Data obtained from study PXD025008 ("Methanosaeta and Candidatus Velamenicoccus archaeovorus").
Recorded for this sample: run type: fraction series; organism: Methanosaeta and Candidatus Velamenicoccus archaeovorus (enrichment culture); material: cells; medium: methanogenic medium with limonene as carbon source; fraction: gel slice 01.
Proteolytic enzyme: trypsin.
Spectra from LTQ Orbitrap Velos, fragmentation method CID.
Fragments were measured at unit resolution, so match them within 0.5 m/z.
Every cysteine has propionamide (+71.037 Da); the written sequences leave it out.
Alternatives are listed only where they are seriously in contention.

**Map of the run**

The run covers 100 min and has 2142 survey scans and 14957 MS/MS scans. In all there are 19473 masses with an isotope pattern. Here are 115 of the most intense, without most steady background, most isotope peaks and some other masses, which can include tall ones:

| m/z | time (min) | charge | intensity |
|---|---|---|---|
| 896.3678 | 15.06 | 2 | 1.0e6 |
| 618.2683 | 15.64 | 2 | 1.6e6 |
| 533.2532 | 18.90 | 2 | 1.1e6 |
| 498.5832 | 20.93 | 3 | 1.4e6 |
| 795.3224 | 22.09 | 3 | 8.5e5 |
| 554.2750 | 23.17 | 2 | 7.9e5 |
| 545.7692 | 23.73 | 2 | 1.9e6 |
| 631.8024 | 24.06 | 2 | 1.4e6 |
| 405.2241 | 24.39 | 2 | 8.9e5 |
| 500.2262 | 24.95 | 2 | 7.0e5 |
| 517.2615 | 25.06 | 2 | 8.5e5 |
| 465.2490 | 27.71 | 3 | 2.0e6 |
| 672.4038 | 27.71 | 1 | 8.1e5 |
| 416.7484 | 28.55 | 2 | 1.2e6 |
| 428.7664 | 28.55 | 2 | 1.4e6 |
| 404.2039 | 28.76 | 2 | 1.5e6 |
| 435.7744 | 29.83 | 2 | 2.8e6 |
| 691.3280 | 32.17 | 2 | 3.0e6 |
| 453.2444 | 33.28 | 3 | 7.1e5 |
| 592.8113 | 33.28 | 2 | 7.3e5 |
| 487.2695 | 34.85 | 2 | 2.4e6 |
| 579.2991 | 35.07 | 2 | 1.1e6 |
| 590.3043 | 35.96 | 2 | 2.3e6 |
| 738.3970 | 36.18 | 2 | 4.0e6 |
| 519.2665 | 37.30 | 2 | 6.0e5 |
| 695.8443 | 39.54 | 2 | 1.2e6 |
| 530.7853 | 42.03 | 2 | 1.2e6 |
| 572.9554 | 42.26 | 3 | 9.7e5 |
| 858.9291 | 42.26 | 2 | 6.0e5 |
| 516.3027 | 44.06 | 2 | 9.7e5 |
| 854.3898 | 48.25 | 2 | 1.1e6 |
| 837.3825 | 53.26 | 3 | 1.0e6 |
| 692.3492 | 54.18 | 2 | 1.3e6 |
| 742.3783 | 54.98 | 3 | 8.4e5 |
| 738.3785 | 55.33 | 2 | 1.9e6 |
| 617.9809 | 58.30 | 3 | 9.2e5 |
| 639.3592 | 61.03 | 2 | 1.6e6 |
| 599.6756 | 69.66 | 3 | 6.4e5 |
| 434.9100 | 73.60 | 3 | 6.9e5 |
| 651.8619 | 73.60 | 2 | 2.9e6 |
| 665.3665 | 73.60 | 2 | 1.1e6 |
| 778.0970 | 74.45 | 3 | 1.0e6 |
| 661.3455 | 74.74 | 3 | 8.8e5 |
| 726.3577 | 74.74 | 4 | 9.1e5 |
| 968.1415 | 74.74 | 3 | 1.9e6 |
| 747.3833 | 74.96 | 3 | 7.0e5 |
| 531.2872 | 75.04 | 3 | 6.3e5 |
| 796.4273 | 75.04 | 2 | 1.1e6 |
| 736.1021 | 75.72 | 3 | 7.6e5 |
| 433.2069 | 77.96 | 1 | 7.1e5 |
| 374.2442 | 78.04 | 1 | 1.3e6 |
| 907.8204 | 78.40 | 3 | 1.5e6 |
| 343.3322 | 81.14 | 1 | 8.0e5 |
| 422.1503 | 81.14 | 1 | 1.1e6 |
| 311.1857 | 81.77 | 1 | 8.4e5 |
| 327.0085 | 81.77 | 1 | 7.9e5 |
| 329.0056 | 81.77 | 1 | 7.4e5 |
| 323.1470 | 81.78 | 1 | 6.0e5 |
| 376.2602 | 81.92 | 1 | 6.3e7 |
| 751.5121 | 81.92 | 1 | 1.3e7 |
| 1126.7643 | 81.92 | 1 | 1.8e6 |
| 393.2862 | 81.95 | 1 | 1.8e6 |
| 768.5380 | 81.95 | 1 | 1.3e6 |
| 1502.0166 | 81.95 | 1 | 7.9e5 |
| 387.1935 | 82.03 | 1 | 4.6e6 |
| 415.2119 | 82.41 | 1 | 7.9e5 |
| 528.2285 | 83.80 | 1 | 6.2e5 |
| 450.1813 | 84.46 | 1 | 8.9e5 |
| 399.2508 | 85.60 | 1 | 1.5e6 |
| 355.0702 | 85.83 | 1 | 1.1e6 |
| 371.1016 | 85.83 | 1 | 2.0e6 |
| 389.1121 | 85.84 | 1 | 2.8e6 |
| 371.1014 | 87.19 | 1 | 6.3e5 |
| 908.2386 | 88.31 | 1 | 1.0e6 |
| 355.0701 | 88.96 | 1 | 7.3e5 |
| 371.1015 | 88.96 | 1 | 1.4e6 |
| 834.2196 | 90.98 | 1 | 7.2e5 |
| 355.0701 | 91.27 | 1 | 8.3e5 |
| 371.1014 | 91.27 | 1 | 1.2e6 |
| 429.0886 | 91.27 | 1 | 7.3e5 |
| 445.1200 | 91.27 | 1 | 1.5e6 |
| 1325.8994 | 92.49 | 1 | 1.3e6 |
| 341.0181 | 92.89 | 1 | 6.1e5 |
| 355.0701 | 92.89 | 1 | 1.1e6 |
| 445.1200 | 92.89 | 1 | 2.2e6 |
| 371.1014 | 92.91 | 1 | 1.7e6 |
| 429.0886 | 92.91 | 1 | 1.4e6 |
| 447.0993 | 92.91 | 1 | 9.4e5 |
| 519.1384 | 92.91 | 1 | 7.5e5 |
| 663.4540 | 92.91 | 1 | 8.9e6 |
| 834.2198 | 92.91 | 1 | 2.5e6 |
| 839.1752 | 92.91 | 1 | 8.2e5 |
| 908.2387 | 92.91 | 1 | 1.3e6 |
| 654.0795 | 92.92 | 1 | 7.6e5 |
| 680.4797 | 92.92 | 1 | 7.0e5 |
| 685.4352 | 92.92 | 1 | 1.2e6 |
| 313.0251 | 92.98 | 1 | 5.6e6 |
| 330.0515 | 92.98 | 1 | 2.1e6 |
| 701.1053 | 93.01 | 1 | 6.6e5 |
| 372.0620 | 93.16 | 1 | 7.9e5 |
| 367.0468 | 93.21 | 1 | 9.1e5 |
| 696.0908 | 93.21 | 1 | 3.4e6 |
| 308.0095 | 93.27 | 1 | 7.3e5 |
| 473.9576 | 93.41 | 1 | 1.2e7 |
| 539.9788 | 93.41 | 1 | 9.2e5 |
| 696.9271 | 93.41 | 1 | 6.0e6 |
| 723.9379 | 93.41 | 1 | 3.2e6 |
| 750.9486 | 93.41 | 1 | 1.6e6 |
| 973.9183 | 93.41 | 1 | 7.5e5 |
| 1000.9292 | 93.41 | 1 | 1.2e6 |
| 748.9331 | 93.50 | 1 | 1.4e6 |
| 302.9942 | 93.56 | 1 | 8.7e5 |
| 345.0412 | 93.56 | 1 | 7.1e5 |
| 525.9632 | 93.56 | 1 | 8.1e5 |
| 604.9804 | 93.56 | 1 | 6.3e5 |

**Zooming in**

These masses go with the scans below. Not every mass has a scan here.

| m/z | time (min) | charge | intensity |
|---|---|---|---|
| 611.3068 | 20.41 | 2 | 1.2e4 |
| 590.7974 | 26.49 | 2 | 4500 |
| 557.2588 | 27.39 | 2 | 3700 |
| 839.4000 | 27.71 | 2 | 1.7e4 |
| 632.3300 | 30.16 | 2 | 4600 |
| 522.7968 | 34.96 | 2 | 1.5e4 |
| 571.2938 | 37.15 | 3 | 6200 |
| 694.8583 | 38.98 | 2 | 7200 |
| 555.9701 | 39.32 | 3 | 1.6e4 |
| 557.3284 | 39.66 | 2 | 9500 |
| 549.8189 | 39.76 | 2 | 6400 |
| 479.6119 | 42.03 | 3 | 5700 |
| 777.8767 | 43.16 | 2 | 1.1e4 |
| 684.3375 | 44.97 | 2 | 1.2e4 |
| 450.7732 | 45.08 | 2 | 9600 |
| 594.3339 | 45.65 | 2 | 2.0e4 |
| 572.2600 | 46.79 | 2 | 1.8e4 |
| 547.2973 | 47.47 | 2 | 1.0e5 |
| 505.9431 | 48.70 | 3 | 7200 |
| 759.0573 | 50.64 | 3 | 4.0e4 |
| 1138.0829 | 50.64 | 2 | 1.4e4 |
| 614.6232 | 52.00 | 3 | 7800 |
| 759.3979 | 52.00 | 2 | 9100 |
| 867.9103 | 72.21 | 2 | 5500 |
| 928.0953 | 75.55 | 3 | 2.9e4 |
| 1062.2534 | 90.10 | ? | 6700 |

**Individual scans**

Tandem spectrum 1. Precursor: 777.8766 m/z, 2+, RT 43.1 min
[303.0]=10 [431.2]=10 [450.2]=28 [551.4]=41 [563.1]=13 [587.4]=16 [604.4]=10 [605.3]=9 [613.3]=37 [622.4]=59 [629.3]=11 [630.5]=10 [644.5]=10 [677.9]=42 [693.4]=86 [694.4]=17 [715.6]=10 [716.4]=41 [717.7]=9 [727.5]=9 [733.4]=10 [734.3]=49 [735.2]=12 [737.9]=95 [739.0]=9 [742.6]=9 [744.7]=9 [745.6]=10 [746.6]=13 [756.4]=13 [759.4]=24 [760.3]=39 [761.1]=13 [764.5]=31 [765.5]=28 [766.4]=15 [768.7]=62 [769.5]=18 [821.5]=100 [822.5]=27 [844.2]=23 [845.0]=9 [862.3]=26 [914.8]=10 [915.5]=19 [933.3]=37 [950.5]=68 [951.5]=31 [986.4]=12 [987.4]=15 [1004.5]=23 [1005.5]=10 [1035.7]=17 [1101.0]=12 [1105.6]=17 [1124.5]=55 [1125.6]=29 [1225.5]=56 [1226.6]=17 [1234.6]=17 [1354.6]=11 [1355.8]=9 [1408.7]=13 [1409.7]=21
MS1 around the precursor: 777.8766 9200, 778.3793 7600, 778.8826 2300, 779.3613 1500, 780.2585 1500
Fragment ions: 431.2 b4 | 450.2 y4 | 551.4 y5 | 604.4 y6-H2O or y12-H2O++ | 613.3 y12++ | 622.4 y6 | 677.9 y13++ | 693.4 y7 | 694.4 y7 iso1 | 716.4 b6-H2O | 734.3 b6 | 735.2 b6 iso1 | 764.5 y8 | 768.7 p-H2O++ | 821.5 y9 | 822.5 y9 iso1 | 862.3 b8 | 915.5 b9-H2O | 933.3 b9 | 950.5 y10 | 951.5 y10 iso1 | 986.4 b10-H2O | 1004.5 b10 | 1005.5 b10 iso1 | 1105.6 b11 | 1124.5 y11 | 1125.6 y11 iso1 | 1225.5 y12 | 1226.6 y12 iso1 | 1234.6 b12-H2O | 1354.6 y13 | 1408.7 b14
Peptide matches:
1) SLETCEGAAATFGVK	99%

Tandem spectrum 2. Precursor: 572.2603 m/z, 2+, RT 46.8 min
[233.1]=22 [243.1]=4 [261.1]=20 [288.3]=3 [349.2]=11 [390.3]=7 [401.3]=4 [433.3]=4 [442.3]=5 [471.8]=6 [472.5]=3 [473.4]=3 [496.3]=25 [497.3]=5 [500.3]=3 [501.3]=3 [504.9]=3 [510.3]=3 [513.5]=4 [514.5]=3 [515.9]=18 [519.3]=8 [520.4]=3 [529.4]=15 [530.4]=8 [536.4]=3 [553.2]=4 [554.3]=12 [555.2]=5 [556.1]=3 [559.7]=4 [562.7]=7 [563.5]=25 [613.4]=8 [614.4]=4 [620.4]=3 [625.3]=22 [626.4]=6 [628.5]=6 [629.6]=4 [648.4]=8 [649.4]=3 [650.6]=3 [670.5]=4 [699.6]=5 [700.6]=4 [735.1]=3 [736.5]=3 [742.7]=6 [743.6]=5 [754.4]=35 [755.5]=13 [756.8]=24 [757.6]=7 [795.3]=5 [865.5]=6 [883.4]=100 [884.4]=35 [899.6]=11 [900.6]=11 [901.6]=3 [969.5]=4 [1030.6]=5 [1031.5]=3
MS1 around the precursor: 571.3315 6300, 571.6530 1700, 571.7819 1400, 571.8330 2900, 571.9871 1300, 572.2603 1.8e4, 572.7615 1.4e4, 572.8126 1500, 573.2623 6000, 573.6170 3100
Fragment ions: 233.1 a2 | 261.1 b2 | 349.2 y2 | 390.3 b3 | 442.3 y6++ | 496.3 y3 | 497.3 y3 iso1 | 515.9 y7++ | 519.3 b4 | 520.4 b4 iso1 | 563.5 p-H2O++ | 625.3 y4 | 626.4 y4 iso1 | 648.4 b5 | 649.4 b5 iso1 | 754.4 y5 | 755.5 y5 iso1 | 883.4 y6 | 884.4 y6 iso1 | 969.5 b7 | 1030.6 y7 | 1031.5 y7 iso1
Peptide matches:
1) LFEEEFCR	99%

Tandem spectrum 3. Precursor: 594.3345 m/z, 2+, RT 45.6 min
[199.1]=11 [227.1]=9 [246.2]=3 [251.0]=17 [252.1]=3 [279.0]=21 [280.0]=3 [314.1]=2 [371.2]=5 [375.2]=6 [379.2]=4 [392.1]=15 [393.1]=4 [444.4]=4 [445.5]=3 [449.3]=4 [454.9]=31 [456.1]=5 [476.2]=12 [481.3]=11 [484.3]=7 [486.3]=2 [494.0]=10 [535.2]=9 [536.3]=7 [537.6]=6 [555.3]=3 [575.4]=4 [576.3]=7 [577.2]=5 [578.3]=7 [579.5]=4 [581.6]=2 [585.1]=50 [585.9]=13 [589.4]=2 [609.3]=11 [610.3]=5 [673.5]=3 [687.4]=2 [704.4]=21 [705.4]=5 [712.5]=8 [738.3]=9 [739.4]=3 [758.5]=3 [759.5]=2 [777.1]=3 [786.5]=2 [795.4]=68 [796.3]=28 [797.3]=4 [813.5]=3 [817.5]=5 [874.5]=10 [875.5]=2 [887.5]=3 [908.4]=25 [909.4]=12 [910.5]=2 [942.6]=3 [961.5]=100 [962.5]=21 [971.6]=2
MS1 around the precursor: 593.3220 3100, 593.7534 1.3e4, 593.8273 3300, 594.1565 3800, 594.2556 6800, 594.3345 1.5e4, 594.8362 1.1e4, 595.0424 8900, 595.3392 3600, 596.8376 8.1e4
Fragment ions: 199.1 a2 | 227.1 b2 | 246.2 y2 | 314.1 b3 | 371.2 b4 | 375.2 y3 | 476.2 y4 | 481.3 y9++ | 484.3 b5 | 585.1 p-H2O++ | 589.4 y5 | 687.4 y6-NH3 | 704.4 y6 | 705.4 y6 iso1 | 712.5 b7 | 813.5 b8 | 817.5 y7 | 874.5 y8 | 875.5 y8 iso1 | 942.6 b9 | 961.5 y9 | 962.5 y9 iso1
Peptide matches:
1) IISGLDITEAR	99%

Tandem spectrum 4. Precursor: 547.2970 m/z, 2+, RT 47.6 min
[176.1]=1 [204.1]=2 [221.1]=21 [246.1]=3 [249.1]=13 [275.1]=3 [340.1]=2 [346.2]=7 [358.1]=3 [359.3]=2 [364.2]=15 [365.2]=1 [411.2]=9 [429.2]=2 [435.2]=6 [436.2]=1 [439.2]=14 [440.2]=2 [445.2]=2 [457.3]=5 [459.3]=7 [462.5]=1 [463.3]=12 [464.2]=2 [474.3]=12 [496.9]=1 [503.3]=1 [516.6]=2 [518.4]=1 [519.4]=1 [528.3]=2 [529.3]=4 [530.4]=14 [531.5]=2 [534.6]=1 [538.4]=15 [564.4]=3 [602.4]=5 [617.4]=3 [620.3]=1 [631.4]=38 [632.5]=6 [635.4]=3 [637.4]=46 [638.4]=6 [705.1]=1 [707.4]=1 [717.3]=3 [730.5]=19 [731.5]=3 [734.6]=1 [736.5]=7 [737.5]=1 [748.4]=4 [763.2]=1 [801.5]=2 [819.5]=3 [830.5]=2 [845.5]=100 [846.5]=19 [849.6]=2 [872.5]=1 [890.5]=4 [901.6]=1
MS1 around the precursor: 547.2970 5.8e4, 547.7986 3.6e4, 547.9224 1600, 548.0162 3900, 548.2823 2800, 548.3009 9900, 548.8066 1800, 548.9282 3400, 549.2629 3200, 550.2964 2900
Fragment ions: 221.1 a2 | 246.1 y2 | 249.1 b2 | 346.2 b3-H2O | 359.3 y3 | 364.2 b3 | 365.2 b3 iso1 | 457.3 y4-NH3 | 474.3 y4 | 538.4 p-H2O++ | 602.4 y5 | 717.3 b6-H2O | 730.5 y6 | 731.5 y6 iso1 | 830.5 b7-H2O | 845.5 y7 | 846.5 y7 iso1
Peptide matches:
1) M(ox)TDKKDLVK	95%

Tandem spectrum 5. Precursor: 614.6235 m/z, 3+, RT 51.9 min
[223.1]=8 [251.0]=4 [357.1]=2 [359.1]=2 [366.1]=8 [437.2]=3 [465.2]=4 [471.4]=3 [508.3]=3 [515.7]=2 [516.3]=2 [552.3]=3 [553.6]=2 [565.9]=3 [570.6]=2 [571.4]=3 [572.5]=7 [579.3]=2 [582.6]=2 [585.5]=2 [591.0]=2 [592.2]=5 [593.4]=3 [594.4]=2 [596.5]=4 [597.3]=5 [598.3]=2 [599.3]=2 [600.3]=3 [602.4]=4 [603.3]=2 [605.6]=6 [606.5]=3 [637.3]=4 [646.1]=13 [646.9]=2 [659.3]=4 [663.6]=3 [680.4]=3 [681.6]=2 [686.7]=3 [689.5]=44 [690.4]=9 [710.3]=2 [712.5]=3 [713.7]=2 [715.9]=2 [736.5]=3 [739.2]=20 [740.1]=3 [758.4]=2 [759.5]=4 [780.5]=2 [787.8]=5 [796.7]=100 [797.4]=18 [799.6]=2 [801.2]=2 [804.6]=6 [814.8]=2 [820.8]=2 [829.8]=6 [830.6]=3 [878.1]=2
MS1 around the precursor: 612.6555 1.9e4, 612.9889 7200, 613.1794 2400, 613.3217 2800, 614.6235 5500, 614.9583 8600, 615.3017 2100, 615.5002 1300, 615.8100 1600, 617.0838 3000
Fragment ions: 223.1 a2 | 251.0 b2 | 366.1 b3 | 465.2 b4 | 552.3 b5 | 572.5 y10++ | 646.1 y11++ | 689.5 y12++ | 739.2 y13++ | 796.7 y14++
Peptide matches:
1) SYDVSFINFNGTNAHR	99%

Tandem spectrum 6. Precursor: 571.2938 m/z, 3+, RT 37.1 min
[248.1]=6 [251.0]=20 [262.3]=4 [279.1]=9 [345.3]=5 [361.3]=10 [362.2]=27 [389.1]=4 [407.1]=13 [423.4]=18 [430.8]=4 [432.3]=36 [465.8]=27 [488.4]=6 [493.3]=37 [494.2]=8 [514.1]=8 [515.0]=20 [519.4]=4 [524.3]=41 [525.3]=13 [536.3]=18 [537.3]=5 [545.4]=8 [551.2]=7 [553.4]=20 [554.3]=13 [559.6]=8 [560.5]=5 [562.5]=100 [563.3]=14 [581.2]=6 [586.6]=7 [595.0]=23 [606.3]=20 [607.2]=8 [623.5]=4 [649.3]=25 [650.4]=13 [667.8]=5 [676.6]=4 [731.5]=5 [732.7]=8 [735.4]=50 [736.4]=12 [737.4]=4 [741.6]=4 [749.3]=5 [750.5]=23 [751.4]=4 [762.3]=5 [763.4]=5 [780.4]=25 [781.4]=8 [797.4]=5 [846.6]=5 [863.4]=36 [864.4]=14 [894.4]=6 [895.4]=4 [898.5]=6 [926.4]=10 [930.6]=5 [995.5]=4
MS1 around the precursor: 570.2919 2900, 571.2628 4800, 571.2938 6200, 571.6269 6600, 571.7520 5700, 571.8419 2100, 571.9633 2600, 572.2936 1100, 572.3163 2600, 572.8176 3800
Fragment ions: 262.3 y2 | 361.3 y3 | 430.8 b7++ | 488.4 b8++ | 524.3 y4 | 525.3 y4 iso1 | 536.3 b9-H2O++ | 545.4 b9++ | 595.0 b10++ | 606.3 y5-NH3 | 607.2 y5-NH3 iso1 | 623.5 y5 | 676.6 b11++ | 731.5 b6 | 750.5 y12++
Peptide matches:
1) LVKENFEDNVYVSR	99%

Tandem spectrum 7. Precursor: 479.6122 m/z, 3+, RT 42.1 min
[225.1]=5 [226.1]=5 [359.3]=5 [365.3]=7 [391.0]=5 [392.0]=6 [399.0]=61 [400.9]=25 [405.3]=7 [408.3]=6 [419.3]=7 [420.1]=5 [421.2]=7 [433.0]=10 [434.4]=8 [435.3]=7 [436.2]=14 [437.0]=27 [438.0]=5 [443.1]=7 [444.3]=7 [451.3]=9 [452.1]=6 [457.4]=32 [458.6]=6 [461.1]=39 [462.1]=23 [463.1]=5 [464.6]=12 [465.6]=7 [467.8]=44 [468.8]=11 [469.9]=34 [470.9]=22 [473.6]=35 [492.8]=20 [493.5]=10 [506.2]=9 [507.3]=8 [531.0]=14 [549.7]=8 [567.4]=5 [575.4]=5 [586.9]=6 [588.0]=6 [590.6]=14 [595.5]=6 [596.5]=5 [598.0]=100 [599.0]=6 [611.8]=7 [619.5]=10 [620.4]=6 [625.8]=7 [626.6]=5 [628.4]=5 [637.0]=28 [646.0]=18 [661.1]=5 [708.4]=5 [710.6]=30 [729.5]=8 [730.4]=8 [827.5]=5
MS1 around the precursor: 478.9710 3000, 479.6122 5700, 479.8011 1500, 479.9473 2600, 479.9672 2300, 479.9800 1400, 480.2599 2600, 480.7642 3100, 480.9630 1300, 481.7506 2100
Fragment ions: 225.1 b2-H2O | 359.3 y3 | 365.3 y6++ | 399.0 y11+++ | 400.9 y7++ | 436.2 b4-NH3 | 437.0 y12+++ | 457.4 y8++ | 473.6 p-H2O+++ | 492.8 y9++ | 506.2 b5-H2O | 531.0 b10-H2O++ | 598.0 y11++ | 628.4 y5 | 637.0 b12-H2O++ | 646.0 b12++ or y12-H2O++ | 708.4 b7 | 729.5 y6
Peptide matches:
1) QNPLAIATLRPDK	99%

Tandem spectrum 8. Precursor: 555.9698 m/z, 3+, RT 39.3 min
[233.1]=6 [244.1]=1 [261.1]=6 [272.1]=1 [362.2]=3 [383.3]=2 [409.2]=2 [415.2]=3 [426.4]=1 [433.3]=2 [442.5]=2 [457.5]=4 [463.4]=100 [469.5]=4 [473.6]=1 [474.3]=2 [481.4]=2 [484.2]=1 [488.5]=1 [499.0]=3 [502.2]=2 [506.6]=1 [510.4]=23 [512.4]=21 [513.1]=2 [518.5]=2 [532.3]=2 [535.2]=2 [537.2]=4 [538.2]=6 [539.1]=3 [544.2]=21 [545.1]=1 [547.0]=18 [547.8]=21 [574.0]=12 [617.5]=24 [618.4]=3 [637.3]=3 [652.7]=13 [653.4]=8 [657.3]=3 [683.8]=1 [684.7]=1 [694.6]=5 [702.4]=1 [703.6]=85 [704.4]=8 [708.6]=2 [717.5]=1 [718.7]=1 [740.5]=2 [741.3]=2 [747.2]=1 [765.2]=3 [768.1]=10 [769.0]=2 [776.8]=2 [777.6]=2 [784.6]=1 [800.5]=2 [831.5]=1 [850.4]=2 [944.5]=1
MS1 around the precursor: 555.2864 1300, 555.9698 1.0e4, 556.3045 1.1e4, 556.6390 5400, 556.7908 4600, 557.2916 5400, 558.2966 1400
Fragment ions: 233.1 a2 | 261.1 b2 | 362.2 b3 | 409.2 y3 | 415.2 b4-H2O | 463.4 y13-H2O+++ | 502.2 b5-H2O | 512.4 y14-H2O+++ | 537.2 y4 | 574.0 y10++ | 617.5 y11++ | 652.7 y12++ | 703.6 y13++ | 765.2 y6 | 768.1 y14-H2O++ | 776.8 y14++
Peptide matches:
1) IFTASGKPVLDQYAR	99%

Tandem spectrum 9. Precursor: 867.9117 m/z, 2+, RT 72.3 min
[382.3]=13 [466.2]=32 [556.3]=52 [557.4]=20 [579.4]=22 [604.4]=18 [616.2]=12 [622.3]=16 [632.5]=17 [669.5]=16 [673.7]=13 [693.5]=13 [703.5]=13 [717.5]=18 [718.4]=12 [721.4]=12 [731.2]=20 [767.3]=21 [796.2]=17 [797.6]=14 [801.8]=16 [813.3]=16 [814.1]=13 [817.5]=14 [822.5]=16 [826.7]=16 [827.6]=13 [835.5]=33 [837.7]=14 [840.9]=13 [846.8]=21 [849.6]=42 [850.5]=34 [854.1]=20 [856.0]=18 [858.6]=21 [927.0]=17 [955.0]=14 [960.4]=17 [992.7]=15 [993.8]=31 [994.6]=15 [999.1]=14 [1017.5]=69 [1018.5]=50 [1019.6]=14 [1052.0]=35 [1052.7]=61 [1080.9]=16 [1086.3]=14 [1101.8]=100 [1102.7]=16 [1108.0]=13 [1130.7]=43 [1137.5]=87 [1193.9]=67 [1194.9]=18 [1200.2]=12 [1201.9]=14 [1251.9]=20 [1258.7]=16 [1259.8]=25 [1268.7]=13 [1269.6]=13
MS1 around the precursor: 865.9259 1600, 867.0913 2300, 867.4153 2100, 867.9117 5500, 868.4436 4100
Fragment ions: 466.2 y4 | 579.4 y5 | 604.4 b5 | 717.5 b6 | 813.3 y7 | 858.6 p-H2O++ | 960.4 y8 | 1017.5 y9 | 1018.5 y9 iso1 | 1130.7 y10 | 1137.5 b10-H2O | 1258.7 y11 | 1268.7 b11
Peptide matches:
1) WSAMQIGM(ox)SFIGAYR at M+1	99%

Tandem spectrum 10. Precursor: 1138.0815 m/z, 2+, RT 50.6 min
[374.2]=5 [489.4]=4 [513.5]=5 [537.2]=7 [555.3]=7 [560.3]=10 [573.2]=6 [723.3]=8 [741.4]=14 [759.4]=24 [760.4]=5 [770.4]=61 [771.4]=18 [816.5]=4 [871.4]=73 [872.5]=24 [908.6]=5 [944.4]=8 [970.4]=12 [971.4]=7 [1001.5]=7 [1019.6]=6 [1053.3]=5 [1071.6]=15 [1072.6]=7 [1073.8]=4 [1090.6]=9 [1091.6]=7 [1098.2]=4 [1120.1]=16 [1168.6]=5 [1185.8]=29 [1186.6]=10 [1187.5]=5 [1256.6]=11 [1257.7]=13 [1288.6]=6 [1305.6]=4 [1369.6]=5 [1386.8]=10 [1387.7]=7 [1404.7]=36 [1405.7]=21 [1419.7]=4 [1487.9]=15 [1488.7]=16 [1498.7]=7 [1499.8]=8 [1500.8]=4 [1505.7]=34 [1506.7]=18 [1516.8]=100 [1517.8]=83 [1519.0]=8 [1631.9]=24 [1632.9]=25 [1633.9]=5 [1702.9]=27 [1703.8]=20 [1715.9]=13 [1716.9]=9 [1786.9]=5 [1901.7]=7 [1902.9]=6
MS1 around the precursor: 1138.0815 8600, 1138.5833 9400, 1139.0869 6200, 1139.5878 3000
Fragment ions: 374.2 y4 | 489.4 y5 | 555.3 b6-H2O | 560.3 y6 | 573.2 b6 | 741.4 b8-H2O | 759.4 b8 | 760.4 b8 iso1 | 770.4 y8 | 771.4 y8 iso1 | 816.5 y16++ | 871.4 y9 | 872.5 y9 iso1 | 908.6 y18++ | 970.4 y10 | 971.4 y10 iso1 | 1001.5 b10-H2O | 1019.6 b10 | 1071.6 y11 | 1090.6 b11 | 1091.6 b11 iso1 | 1168.6 y12-NH3 | 1185.8 y12 | 1256.6 y13 | 1288.6 b13-NH3 | 1305.6 b13 | 1386.8 b14-H2O | 1404.7 b14 | 1405.7 b14 iso1 | 1419.7 y14 | 1487.9 b15-H2O | 1488.7 b15-NH3 | 1498.7 y15-H2O | 1499.8 y15-NH3 | 1500.8 y15-NH3 iso1 | 1505.7 b15 | 1506.7 b15 iso1 | 1516.8 y15 | 1517.8 y15 iso1 | 1631.9 y16 | 1632.9 y16 iso1 | 1702.9 y17 | 1703.8 y17 iso1 | 1715.9 b17 | 1716.9 b17 iso1 | 1786.9 b18
Peptide matches:
1) LTSSAIADPYANTVTPIADGAAR	99%

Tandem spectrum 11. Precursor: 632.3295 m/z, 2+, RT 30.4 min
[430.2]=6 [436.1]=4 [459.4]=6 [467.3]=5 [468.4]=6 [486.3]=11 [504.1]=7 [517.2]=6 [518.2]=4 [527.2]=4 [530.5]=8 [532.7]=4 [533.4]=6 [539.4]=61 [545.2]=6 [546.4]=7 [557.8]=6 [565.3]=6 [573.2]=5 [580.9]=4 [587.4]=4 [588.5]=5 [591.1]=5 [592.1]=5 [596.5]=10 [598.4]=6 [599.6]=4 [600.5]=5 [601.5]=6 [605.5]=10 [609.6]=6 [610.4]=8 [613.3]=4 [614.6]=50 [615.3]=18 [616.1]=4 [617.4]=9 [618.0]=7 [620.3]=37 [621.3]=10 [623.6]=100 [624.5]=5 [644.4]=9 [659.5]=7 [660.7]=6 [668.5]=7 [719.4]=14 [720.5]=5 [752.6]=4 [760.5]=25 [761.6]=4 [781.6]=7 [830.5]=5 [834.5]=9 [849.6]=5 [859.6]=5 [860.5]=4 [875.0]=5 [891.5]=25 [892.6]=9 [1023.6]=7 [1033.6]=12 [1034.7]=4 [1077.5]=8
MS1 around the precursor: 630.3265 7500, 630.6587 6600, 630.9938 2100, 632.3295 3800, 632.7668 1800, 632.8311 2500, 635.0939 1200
Fragment ions: 459.4 y4 | 486.3 b5-H2O | 546.4 y5 | 587.4 b6-H2O | 605.5 b6 | 623.6 p-H2O++ | 659.5 y6 | 760.5 y7 | 761.6 y7 iso1 | 859.6 y8 | 891.5 a9 | 1033.6 y10 | 1034.7 y10 iso1
Peptide matches:
1) TESSVTLSNGLR	99%

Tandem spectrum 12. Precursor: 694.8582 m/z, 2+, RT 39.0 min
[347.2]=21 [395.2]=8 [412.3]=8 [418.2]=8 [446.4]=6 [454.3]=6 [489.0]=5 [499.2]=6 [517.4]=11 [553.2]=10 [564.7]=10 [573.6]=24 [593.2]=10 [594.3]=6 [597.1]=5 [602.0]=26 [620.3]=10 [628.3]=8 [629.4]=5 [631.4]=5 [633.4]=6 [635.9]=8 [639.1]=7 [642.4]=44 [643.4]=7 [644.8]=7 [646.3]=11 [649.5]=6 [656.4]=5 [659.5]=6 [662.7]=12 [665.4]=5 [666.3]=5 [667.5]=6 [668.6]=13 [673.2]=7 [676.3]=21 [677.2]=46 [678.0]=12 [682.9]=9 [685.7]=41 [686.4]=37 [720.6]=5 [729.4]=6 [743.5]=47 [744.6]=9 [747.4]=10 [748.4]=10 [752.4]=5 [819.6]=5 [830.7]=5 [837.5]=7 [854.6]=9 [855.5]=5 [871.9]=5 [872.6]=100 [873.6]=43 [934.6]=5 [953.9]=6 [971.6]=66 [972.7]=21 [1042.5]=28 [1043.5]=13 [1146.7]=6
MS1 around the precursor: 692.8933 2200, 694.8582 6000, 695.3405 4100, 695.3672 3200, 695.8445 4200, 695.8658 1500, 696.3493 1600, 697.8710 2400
Fragment ions: 347.2 y3 | 418.2 b4 | 446.4 y4 | 499.2 b5-H2O | 517.4 b5 | 573.6 y10++ | 602.0 y11++ | 628.3 b6-H2O | 642.4 y6 | 643.4 y6 iso1 | 646.3 b6 | 685.7 p-H2O++ | 729.4 b7-H2O | 743.5 y7 | 744.6 y7 iso1 | 747.4 b7 | 854.6 y8-H2O | 872.6 y8 | 873.6 y8 iso1 | 971.6 y9 | 972.7 y9 iso1 | 1042.5 b10 | 1043.5 b10 iso1
Peptide matches:
1) GEGCVETPVVSLK	99%

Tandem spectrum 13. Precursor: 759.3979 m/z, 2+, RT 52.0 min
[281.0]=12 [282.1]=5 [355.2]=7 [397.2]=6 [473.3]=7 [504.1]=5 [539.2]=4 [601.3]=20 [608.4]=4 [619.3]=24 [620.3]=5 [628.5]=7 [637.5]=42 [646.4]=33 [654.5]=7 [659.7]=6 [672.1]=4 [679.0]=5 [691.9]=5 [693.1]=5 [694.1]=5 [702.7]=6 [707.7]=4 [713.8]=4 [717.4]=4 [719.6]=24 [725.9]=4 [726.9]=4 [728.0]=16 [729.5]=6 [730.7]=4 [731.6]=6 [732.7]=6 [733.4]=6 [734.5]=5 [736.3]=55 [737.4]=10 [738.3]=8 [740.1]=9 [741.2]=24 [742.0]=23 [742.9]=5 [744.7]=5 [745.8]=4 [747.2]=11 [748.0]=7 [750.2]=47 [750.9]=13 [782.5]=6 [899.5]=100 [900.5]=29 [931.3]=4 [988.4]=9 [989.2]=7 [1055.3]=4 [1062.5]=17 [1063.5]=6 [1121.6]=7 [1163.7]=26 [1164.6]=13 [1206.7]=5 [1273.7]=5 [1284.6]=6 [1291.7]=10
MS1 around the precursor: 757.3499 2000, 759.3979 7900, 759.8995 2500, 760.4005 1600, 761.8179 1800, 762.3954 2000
Fragment ions: 355.2 b3 | 397.2 y3 | 601.3 b5-H2O | 619.3 b5 | 620.3 b5 iso1 | 637.5 y10-H2O++ | 646.4 y10++ | 736.3 y6 | 737.4 y6 iso1 | 750.2 p-H2O++ | 782.5 b6 | 899.5 y7 | 900.5 y7 iso1 | 1062.5 y8 | 1063.5 y8 iso1 | 1121.6 b9 | 1163.7 y9 | 1164.6 y9 iso1 | 1273.7 y10-H2O | 1284.6 b10 | 1291.7 y10
Peptide matches:
1) LLQTYYPLEYSK	99%

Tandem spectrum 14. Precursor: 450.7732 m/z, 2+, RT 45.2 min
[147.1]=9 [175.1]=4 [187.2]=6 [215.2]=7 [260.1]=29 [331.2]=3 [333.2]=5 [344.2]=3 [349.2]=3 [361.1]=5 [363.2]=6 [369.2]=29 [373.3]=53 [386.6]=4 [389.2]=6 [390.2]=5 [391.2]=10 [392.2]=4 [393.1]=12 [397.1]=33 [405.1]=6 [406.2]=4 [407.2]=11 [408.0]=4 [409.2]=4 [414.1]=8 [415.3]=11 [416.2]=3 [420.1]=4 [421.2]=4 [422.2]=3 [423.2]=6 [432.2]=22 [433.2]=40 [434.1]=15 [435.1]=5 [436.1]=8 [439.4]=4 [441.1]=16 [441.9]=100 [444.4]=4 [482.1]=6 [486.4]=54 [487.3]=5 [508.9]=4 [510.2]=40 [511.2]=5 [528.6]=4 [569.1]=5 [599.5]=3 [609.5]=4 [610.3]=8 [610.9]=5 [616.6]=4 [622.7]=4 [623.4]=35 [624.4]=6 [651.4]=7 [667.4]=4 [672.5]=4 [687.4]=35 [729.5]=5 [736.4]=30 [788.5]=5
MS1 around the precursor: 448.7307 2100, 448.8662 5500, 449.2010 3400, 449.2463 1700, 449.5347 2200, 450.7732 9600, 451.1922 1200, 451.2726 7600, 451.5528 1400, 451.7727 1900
Fragment ions: 147.1 y1 | 187.2 b2 | 260.1 y2 | 373.3 y3 | 397.1 b4-H2O | 415.3 b4 | 416.2 b4 iso1 | 441.9 p-H2O++ | 486.4 y4 | 487.3 y4 iso1 | 510.2 b5-H2O | 511.2 b5-H2O iso1 | 599.5 y5 | 623.4 b6-H2O | 624.4 b6-H2O iso1 | 736.4 b7-H2O
Peptide matches:
1) EGDILLIK	99%

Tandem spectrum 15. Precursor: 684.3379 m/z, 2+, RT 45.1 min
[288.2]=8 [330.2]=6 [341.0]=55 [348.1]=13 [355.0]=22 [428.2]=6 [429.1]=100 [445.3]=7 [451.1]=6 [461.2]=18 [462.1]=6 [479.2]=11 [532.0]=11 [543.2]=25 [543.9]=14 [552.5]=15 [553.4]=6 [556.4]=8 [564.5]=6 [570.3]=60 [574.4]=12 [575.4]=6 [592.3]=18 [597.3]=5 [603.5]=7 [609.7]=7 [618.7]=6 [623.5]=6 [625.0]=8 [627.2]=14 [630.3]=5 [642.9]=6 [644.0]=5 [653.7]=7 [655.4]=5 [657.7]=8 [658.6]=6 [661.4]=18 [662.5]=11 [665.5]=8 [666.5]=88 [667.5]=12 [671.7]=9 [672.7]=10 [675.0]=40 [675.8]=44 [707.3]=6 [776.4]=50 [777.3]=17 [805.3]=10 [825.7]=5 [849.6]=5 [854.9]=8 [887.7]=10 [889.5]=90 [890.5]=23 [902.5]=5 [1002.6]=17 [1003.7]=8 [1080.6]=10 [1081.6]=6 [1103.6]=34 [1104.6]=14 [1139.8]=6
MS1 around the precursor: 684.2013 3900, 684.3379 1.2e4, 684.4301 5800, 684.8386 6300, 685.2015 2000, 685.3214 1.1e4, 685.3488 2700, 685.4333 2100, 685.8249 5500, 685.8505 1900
Fragment ions: 288.2 y2 | 348.1 b3-H2O | 445.3 y7++ | 461.2 b4-H2O | 462.1 b4-H2O iso1 | 479.2 b4 | 552.5 y9++ | 574.4 b5-H2O | 575.4 b5-H2O iso1 | 592.3 b5 | 661.4 y5 | 675.0 p-H2O++ | 707.3 b6 | 776.4 y6 | 777.3 y6 iso1 | 889.5 y7 | 890.5 y7 iso1 | 1002.6 y8 | 1003.7 y8 iso1 | 1080.6 b9 | 1081.6 b9 iso1 | 1103.6 y9 | 1104.6 y9 iso1
Peptide matches:
1) YTTIIDEEDIR	99%

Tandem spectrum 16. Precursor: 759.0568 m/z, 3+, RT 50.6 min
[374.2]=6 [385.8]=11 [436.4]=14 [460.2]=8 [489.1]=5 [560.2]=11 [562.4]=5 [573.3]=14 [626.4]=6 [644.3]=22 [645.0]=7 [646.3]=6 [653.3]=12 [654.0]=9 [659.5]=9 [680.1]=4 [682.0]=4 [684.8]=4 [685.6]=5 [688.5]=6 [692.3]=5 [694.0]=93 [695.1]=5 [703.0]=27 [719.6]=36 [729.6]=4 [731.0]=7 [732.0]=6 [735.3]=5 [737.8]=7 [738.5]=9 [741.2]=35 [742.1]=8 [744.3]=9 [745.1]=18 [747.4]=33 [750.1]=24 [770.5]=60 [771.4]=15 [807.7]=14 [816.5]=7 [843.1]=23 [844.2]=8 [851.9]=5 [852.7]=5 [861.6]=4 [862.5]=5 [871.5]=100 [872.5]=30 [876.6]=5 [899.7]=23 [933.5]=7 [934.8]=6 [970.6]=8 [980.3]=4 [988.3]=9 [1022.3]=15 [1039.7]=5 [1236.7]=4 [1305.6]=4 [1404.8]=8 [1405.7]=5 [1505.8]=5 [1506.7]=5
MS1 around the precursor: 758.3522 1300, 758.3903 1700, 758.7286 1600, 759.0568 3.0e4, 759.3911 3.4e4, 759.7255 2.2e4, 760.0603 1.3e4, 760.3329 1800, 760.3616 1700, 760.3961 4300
The same neutral mass as scan 10, at another charge and at about the same time. Recurring here: scan 10's b15, y4, y5, y6, y8, y9, y10 and y16++.
Fragment ions: 374.2 y4 | 385.8 y8++ | 436.4 y9++ | 460.2 b5 | 489.1 y5 | 560.2 y6 | 573.3 b6 | 626.4 b7-H2O | 644.3 b7 or b13-H2O++ | 653.3 b13++ | 694.0 b14-H2O++ | 703.0 b14++ | 744.3 b15-H2O++ | 770.5 y8 | 771.4 y8 iso1 | 816.5 y16++ | 843.1 y17-H2O++ | 851.9 y17++ | 871.5 y9 | 872.5 y9 iso1 | 899.7 y18-H2O++ | 970.6 y10 | 1305.6 b13 | 1404.8 b14 | 1405.7 b14 iso1 | 1505.8 b15 | 1506.7 b15 iso1
Peptide matches:
1) LTSSAIADPYANTVTPIADGAAR	90%

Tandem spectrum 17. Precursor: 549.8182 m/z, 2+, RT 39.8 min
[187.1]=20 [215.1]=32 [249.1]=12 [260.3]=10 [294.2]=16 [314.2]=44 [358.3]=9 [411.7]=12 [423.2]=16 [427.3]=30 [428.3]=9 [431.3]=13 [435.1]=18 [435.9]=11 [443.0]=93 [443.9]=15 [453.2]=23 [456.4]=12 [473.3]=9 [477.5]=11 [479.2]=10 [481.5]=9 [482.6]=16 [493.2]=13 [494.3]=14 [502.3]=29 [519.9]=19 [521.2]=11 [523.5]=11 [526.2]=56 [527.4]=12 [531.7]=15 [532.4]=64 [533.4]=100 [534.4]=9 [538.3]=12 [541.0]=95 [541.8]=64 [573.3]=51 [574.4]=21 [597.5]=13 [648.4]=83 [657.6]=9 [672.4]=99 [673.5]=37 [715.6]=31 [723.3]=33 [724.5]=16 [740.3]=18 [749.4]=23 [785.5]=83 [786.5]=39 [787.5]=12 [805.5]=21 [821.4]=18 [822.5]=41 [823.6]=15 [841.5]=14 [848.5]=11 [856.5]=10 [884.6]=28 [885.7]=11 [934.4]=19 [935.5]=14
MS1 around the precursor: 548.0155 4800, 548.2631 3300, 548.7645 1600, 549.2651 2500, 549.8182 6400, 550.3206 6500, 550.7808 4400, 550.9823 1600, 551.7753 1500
Fragment ions: 187.1 a2 | 215.1 b2 | 294.2 y2 | 314.2 b3 | 427.3 b4 | 428.3 b4 iso1 | 431.3 y3 | 443.0 y8++ | 502.3 y4 | 541.0 p-H2O++ | 573.3 y5 | 574.4 y5 iso1 | 597.5 b6 | 672.4 y6 | 673.5 y6 iso1 | 785.5 y7 | 786.5 y7 iso1 | 805.5 b8 | 884.6 y8 | 885.7 y8 iso1
Peptide matches:
1) DVVIVAAHFK	99%

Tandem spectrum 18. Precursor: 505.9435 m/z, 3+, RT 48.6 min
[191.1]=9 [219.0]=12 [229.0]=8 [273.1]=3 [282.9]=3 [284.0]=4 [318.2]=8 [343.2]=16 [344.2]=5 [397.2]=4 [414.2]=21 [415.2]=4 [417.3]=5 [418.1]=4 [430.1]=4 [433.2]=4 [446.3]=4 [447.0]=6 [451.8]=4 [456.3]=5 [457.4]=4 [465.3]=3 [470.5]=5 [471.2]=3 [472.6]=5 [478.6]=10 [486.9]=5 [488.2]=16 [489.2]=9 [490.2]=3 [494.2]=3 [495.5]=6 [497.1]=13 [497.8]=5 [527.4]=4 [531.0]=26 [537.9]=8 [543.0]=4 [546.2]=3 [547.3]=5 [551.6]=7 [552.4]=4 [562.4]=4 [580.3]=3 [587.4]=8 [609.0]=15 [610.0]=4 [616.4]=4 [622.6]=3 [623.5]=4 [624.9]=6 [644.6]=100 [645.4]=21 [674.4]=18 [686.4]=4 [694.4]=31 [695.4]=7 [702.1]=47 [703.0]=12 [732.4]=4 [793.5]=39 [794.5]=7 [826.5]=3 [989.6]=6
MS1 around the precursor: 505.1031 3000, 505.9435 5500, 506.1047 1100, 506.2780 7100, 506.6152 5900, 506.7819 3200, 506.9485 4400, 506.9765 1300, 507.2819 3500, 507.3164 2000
Fragment ions: 343.2 y3 | 414.2 y4 | 415.2 y4 iso1 | 456.3 b5 | 527.4 y5 | 531.0 y9++ | 580.3 y10++ | 587.4 b11++ | 609.0 y11++ | 644.6 y12++ | 702.1 y13++ | 732.4 b7 | 989.6 b9
Peptide matches:
1) IDAGVFEKEIAPAR	99%

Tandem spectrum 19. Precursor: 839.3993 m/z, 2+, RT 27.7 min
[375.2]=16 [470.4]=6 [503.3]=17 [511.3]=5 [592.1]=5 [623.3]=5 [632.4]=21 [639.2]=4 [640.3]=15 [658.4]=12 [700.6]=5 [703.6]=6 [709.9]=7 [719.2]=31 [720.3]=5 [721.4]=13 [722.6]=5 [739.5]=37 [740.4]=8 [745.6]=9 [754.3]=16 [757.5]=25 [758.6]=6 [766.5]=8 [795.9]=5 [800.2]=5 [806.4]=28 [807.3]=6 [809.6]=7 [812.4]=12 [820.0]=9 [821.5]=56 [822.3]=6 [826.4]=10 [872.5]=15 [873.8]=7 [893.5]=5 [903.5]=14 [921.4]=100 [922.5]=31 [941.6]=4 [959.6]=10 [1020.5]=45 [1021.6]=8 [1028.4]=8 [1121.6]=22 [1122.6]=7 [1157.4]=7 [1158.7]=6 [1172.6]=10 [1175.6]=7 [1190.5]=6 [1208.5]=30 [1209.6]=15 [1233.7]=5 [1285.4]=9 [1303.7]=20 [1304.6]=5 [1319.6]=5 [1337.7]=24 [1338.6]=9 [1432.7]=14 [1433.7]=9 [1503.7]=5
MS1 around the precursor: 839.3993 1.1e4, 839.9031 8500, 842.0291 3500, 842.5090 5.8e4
Fragment ions: 375.2 y3 | 640.3 b6-H2O | 658.4 b6 | 739.5 b7-H2O | 757.5 b7 | 758.6 b7 iso1 | 903.5 y7-H2O | 921.4 y7 | 922.5 y7 iso1 | 1020.5 y8 | 1021.6 y8 iso1 | 1172.6 b10 | 1303.7 b11 | 1304.6 b11 iso1 | 1432.7 b12 | 1433.7 b12 iso1
Peptide matches:
1) VEEENGVTWKMERA	40%
2) another sequence or form	60%

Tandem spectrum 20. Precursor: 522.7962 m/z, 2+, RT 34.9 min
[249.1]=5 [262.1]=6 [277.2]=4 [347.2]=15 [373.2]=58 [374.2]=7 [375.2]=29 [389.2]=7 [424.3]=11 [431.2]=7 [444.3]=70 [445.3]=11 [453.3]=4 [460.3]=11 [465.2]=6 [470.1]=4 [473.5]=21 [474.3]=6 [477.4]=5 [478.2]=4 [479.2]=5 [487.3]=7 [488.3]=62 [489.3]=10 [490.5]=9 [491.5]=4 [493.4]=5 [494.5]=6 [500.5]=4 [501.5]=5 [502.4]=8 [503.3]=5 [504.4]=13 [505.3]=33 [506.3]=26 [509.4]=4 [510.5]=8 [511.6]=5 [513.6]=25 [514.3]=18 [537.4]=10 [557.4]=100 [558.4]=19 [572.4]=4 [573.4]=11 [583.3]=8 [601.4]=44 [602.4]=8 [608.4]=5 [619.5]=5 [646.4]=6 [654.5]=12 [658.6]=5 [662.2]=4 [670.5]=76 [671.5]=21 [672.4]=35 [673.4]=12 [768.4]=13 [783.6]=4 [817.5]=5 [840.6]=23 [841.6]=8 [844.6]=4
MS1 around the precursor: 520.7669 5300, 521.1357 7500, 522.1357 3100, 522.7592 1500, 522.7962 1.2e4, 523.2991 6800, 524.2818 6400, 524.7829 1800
Fragment ions: 262.1 b3 | 347.2 a4 | 373.2 y3 | 374.2 y3 iso1 | 375.2 b4 | 444.3 y4 | 445.3 y4 iso1 | 460.3 a5 | 488.3 b5 | 489.3 b5 iso1 | 557.4 y5 | 558.4 y5 iso1 | 573.4 a6 | 583.3 b6-H2O | 601.4 b6 | 602.4 b6 iso1 | 654.5 b7-H2O | 670.5 y6 | 671.5 y6 iso1 | 672.4 b7 | 673.4 b7 iso1 | 783.6 y7 | 840.6 y8 | 841.6 y8 iso1
Peptide matches:
1) GM(ox)GLILAPTR	99%

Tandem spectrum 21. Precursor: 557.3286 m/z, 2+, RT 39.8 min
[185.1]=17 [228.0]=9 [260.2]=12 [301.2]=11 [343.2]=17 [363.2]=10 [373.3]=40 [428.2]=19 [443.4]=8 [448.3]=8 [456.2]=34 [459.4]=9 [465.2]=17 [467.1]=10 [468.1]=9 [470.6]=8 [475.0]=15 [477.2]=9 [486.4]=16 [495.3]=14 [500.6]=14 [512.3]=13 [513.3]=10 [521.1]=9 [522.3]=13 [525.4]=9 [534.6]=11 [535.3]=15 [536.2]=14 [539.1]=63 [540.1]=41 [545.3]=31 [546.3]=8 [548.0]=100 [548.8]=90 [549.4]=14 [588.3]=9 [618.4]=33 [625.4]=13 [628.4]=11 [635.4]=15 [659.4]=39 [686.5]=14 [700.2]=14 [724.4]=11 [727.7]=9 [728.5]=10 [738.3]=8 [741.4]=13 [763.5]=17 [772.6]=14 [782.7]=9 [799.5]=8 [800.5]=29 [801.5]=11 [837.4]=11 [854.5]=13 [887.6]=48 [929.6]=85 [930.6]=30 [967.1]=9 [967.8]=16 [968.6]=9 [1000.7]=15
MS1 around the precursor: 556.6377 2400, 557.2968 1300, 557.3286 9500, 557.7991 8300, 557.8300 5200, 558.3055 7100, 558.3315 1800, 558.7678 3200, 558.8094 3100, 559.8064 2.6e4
Fragment ions: 185.1 b2 | 260.2 y2 | 373.3 y3 | 428.2 b4 | 486.4 y4 | 548.0 p-H2O++ | 628.4 b6 | 686.5 y6 | 724.4 b7-NH3 | 741.4 b7 | 800.5 y7 | 801.5 y7 iso1 | 837.4 b8-NH3 | 854.5 b8 | 929.6 y8 | 930.6 y8 iso1 | 1000.7 y9
Peptide matches:
1) LAENEAILLK	99%

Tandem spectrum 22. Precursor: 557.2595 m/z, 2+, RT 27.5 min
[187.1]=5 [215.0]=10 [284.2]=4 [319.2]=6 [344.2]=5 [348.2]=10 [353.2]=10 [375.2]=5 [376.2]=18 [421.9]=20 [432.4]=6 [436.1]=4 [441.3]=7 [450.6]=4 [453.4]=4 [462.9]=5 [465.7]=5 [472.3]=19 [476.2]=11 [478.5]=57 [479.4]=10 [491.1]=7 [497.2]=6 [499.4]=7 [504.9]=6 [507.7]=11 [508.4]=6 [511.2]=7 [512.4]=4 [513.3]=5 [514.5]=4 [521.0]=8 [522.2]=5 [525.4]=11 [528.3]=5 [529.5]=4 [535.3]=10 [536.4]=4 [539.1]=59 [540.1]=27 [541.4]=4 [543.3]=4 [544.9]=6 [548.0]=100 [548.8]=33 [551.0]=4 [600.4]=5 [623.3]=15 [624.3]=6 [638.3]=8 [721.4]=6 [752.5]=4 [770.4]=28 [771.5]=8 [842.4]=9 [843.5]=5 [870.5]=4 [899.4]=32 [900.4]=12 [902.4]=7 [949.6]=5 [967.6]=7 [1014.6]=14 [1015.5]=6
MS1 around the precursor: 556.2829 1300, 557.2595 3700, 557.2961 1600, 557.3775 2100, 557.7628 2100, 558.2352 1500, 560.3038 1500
Fragment ions: 187.1 a2 | 215.0 b2 | 344.2 b3 | 375.2 y3 | 476.2 y4 | 491.1 b4 | 507.7 y8++ | 548.0 p-H2O++ | 623.3 y5 | 624.3 y5 iso1 | 638.3 b5 | 770.4 y6 | 771.5 y6 iso1 | 899.4 y7 | 900.4 y7 iso1 | 1014.6 y8 | 1015.5 y8 iso1
Peptide matches:
1) VDEFM(ox)TVEK	99%

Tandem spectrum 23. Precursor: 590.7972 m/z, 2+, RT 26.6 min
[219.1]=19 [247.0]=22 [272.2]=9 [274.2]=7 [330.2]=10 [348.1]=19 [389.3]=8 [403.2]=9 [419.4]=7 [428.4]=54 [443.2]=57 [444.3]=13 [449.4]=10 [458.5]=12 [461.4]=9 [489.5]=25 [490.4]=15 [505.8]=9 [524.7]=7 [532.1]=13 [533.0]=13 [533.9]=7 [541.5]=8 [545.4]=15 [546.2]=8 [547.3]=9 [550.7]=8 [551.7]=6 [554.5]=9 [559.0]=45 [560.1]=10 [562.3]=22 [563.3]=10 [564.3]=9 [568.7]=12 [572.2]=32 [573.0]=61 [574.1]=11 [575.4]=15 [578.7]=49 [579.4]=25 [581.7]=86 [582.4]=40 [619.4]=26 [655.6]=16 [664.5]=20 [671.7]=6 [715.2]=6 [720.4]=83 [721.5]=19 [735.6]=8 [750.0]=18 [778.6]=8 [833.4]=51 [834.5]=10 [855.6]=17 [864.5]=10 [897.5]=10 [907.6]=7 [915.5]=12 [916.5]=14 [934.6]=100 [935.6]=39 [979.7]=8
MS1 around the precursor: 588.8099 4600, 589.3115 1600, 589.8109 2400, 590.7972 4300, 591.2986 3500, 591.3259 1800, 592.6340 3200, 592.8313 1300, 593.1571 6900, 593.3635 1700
Fragment ions: 219.1 a2 | 247.0 b2 | 274.2 y2 | 330.2 b3-H2O | 348.1 b3 | 403.2 y3 | 443.2 b4-H2O | 444.3 b4-H2O iso1 | 461.4 b4 | 532.1 y4 | 562.3 b5 | 563.3 b5 iso1 | 581.7 p-H2O++ | 619.4 y5 | 720.4 y6 | 721.5 y6 iso1 | 833.4 y7 | 834.5 y7 iso1 | 934.6 y8 | 935.6 y8 iso1
Peptide matches:
1) M(ox)VTITSEEVR	99%

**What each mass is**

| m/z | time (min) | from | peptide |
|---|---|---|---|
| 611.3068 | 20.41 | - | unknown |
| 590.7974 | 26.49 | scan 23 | M(ox)VTITSEEVR |
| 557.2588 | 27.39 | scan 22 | VDEFM(ox)TVEK |
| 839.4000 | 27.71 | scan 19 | VEEENGVTWKMERA (only a guess) |
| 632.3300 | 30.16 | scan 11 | TESSVTLSNGLR |
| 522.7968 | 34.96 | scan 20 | GM(ox)GLILAPTR |
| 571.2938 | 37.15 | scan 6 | LVKENFEDNVYVSR |
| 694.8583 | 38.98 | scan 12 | GEGCVETPVVSLK |
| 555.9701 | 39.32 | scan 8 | IFTASGKPVLDQYAR |
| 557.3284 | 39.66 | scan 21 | LAENEAILLK |
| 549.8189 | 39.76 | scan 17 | DVVIVAAHFK |
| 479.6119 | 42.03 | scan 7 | QNPLAIATLRPDK |
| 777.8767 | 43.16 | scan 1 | SLETCEGAAATFGVK |
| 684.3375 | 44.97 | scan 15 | YTTIIDEEDIR |
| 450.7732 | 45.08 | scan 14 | EGDILLIK |
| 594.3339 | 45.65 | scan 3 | IISGLDITEAR |
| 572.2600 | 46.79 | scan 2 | LFEEEFCR |
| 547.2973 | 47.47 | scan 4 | M(ox)TDKKDLVK |
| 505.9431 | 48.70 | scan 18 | IDAGVFEKEIAPAR |
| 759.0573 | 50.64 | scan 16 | LTSSAIADPYANTVTPIADGAAR |
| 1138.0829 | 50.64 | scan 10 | LTSSAIADPYANTVTPIADGAAR |
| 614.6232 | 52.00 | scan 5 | SYDVSFINFNGTNAHR |
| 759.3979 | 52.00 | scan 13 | LLQTYYPLEYSK |
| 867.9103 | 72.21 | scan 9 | WSAMQIGM(ox)SFIGAYR at M+1 |
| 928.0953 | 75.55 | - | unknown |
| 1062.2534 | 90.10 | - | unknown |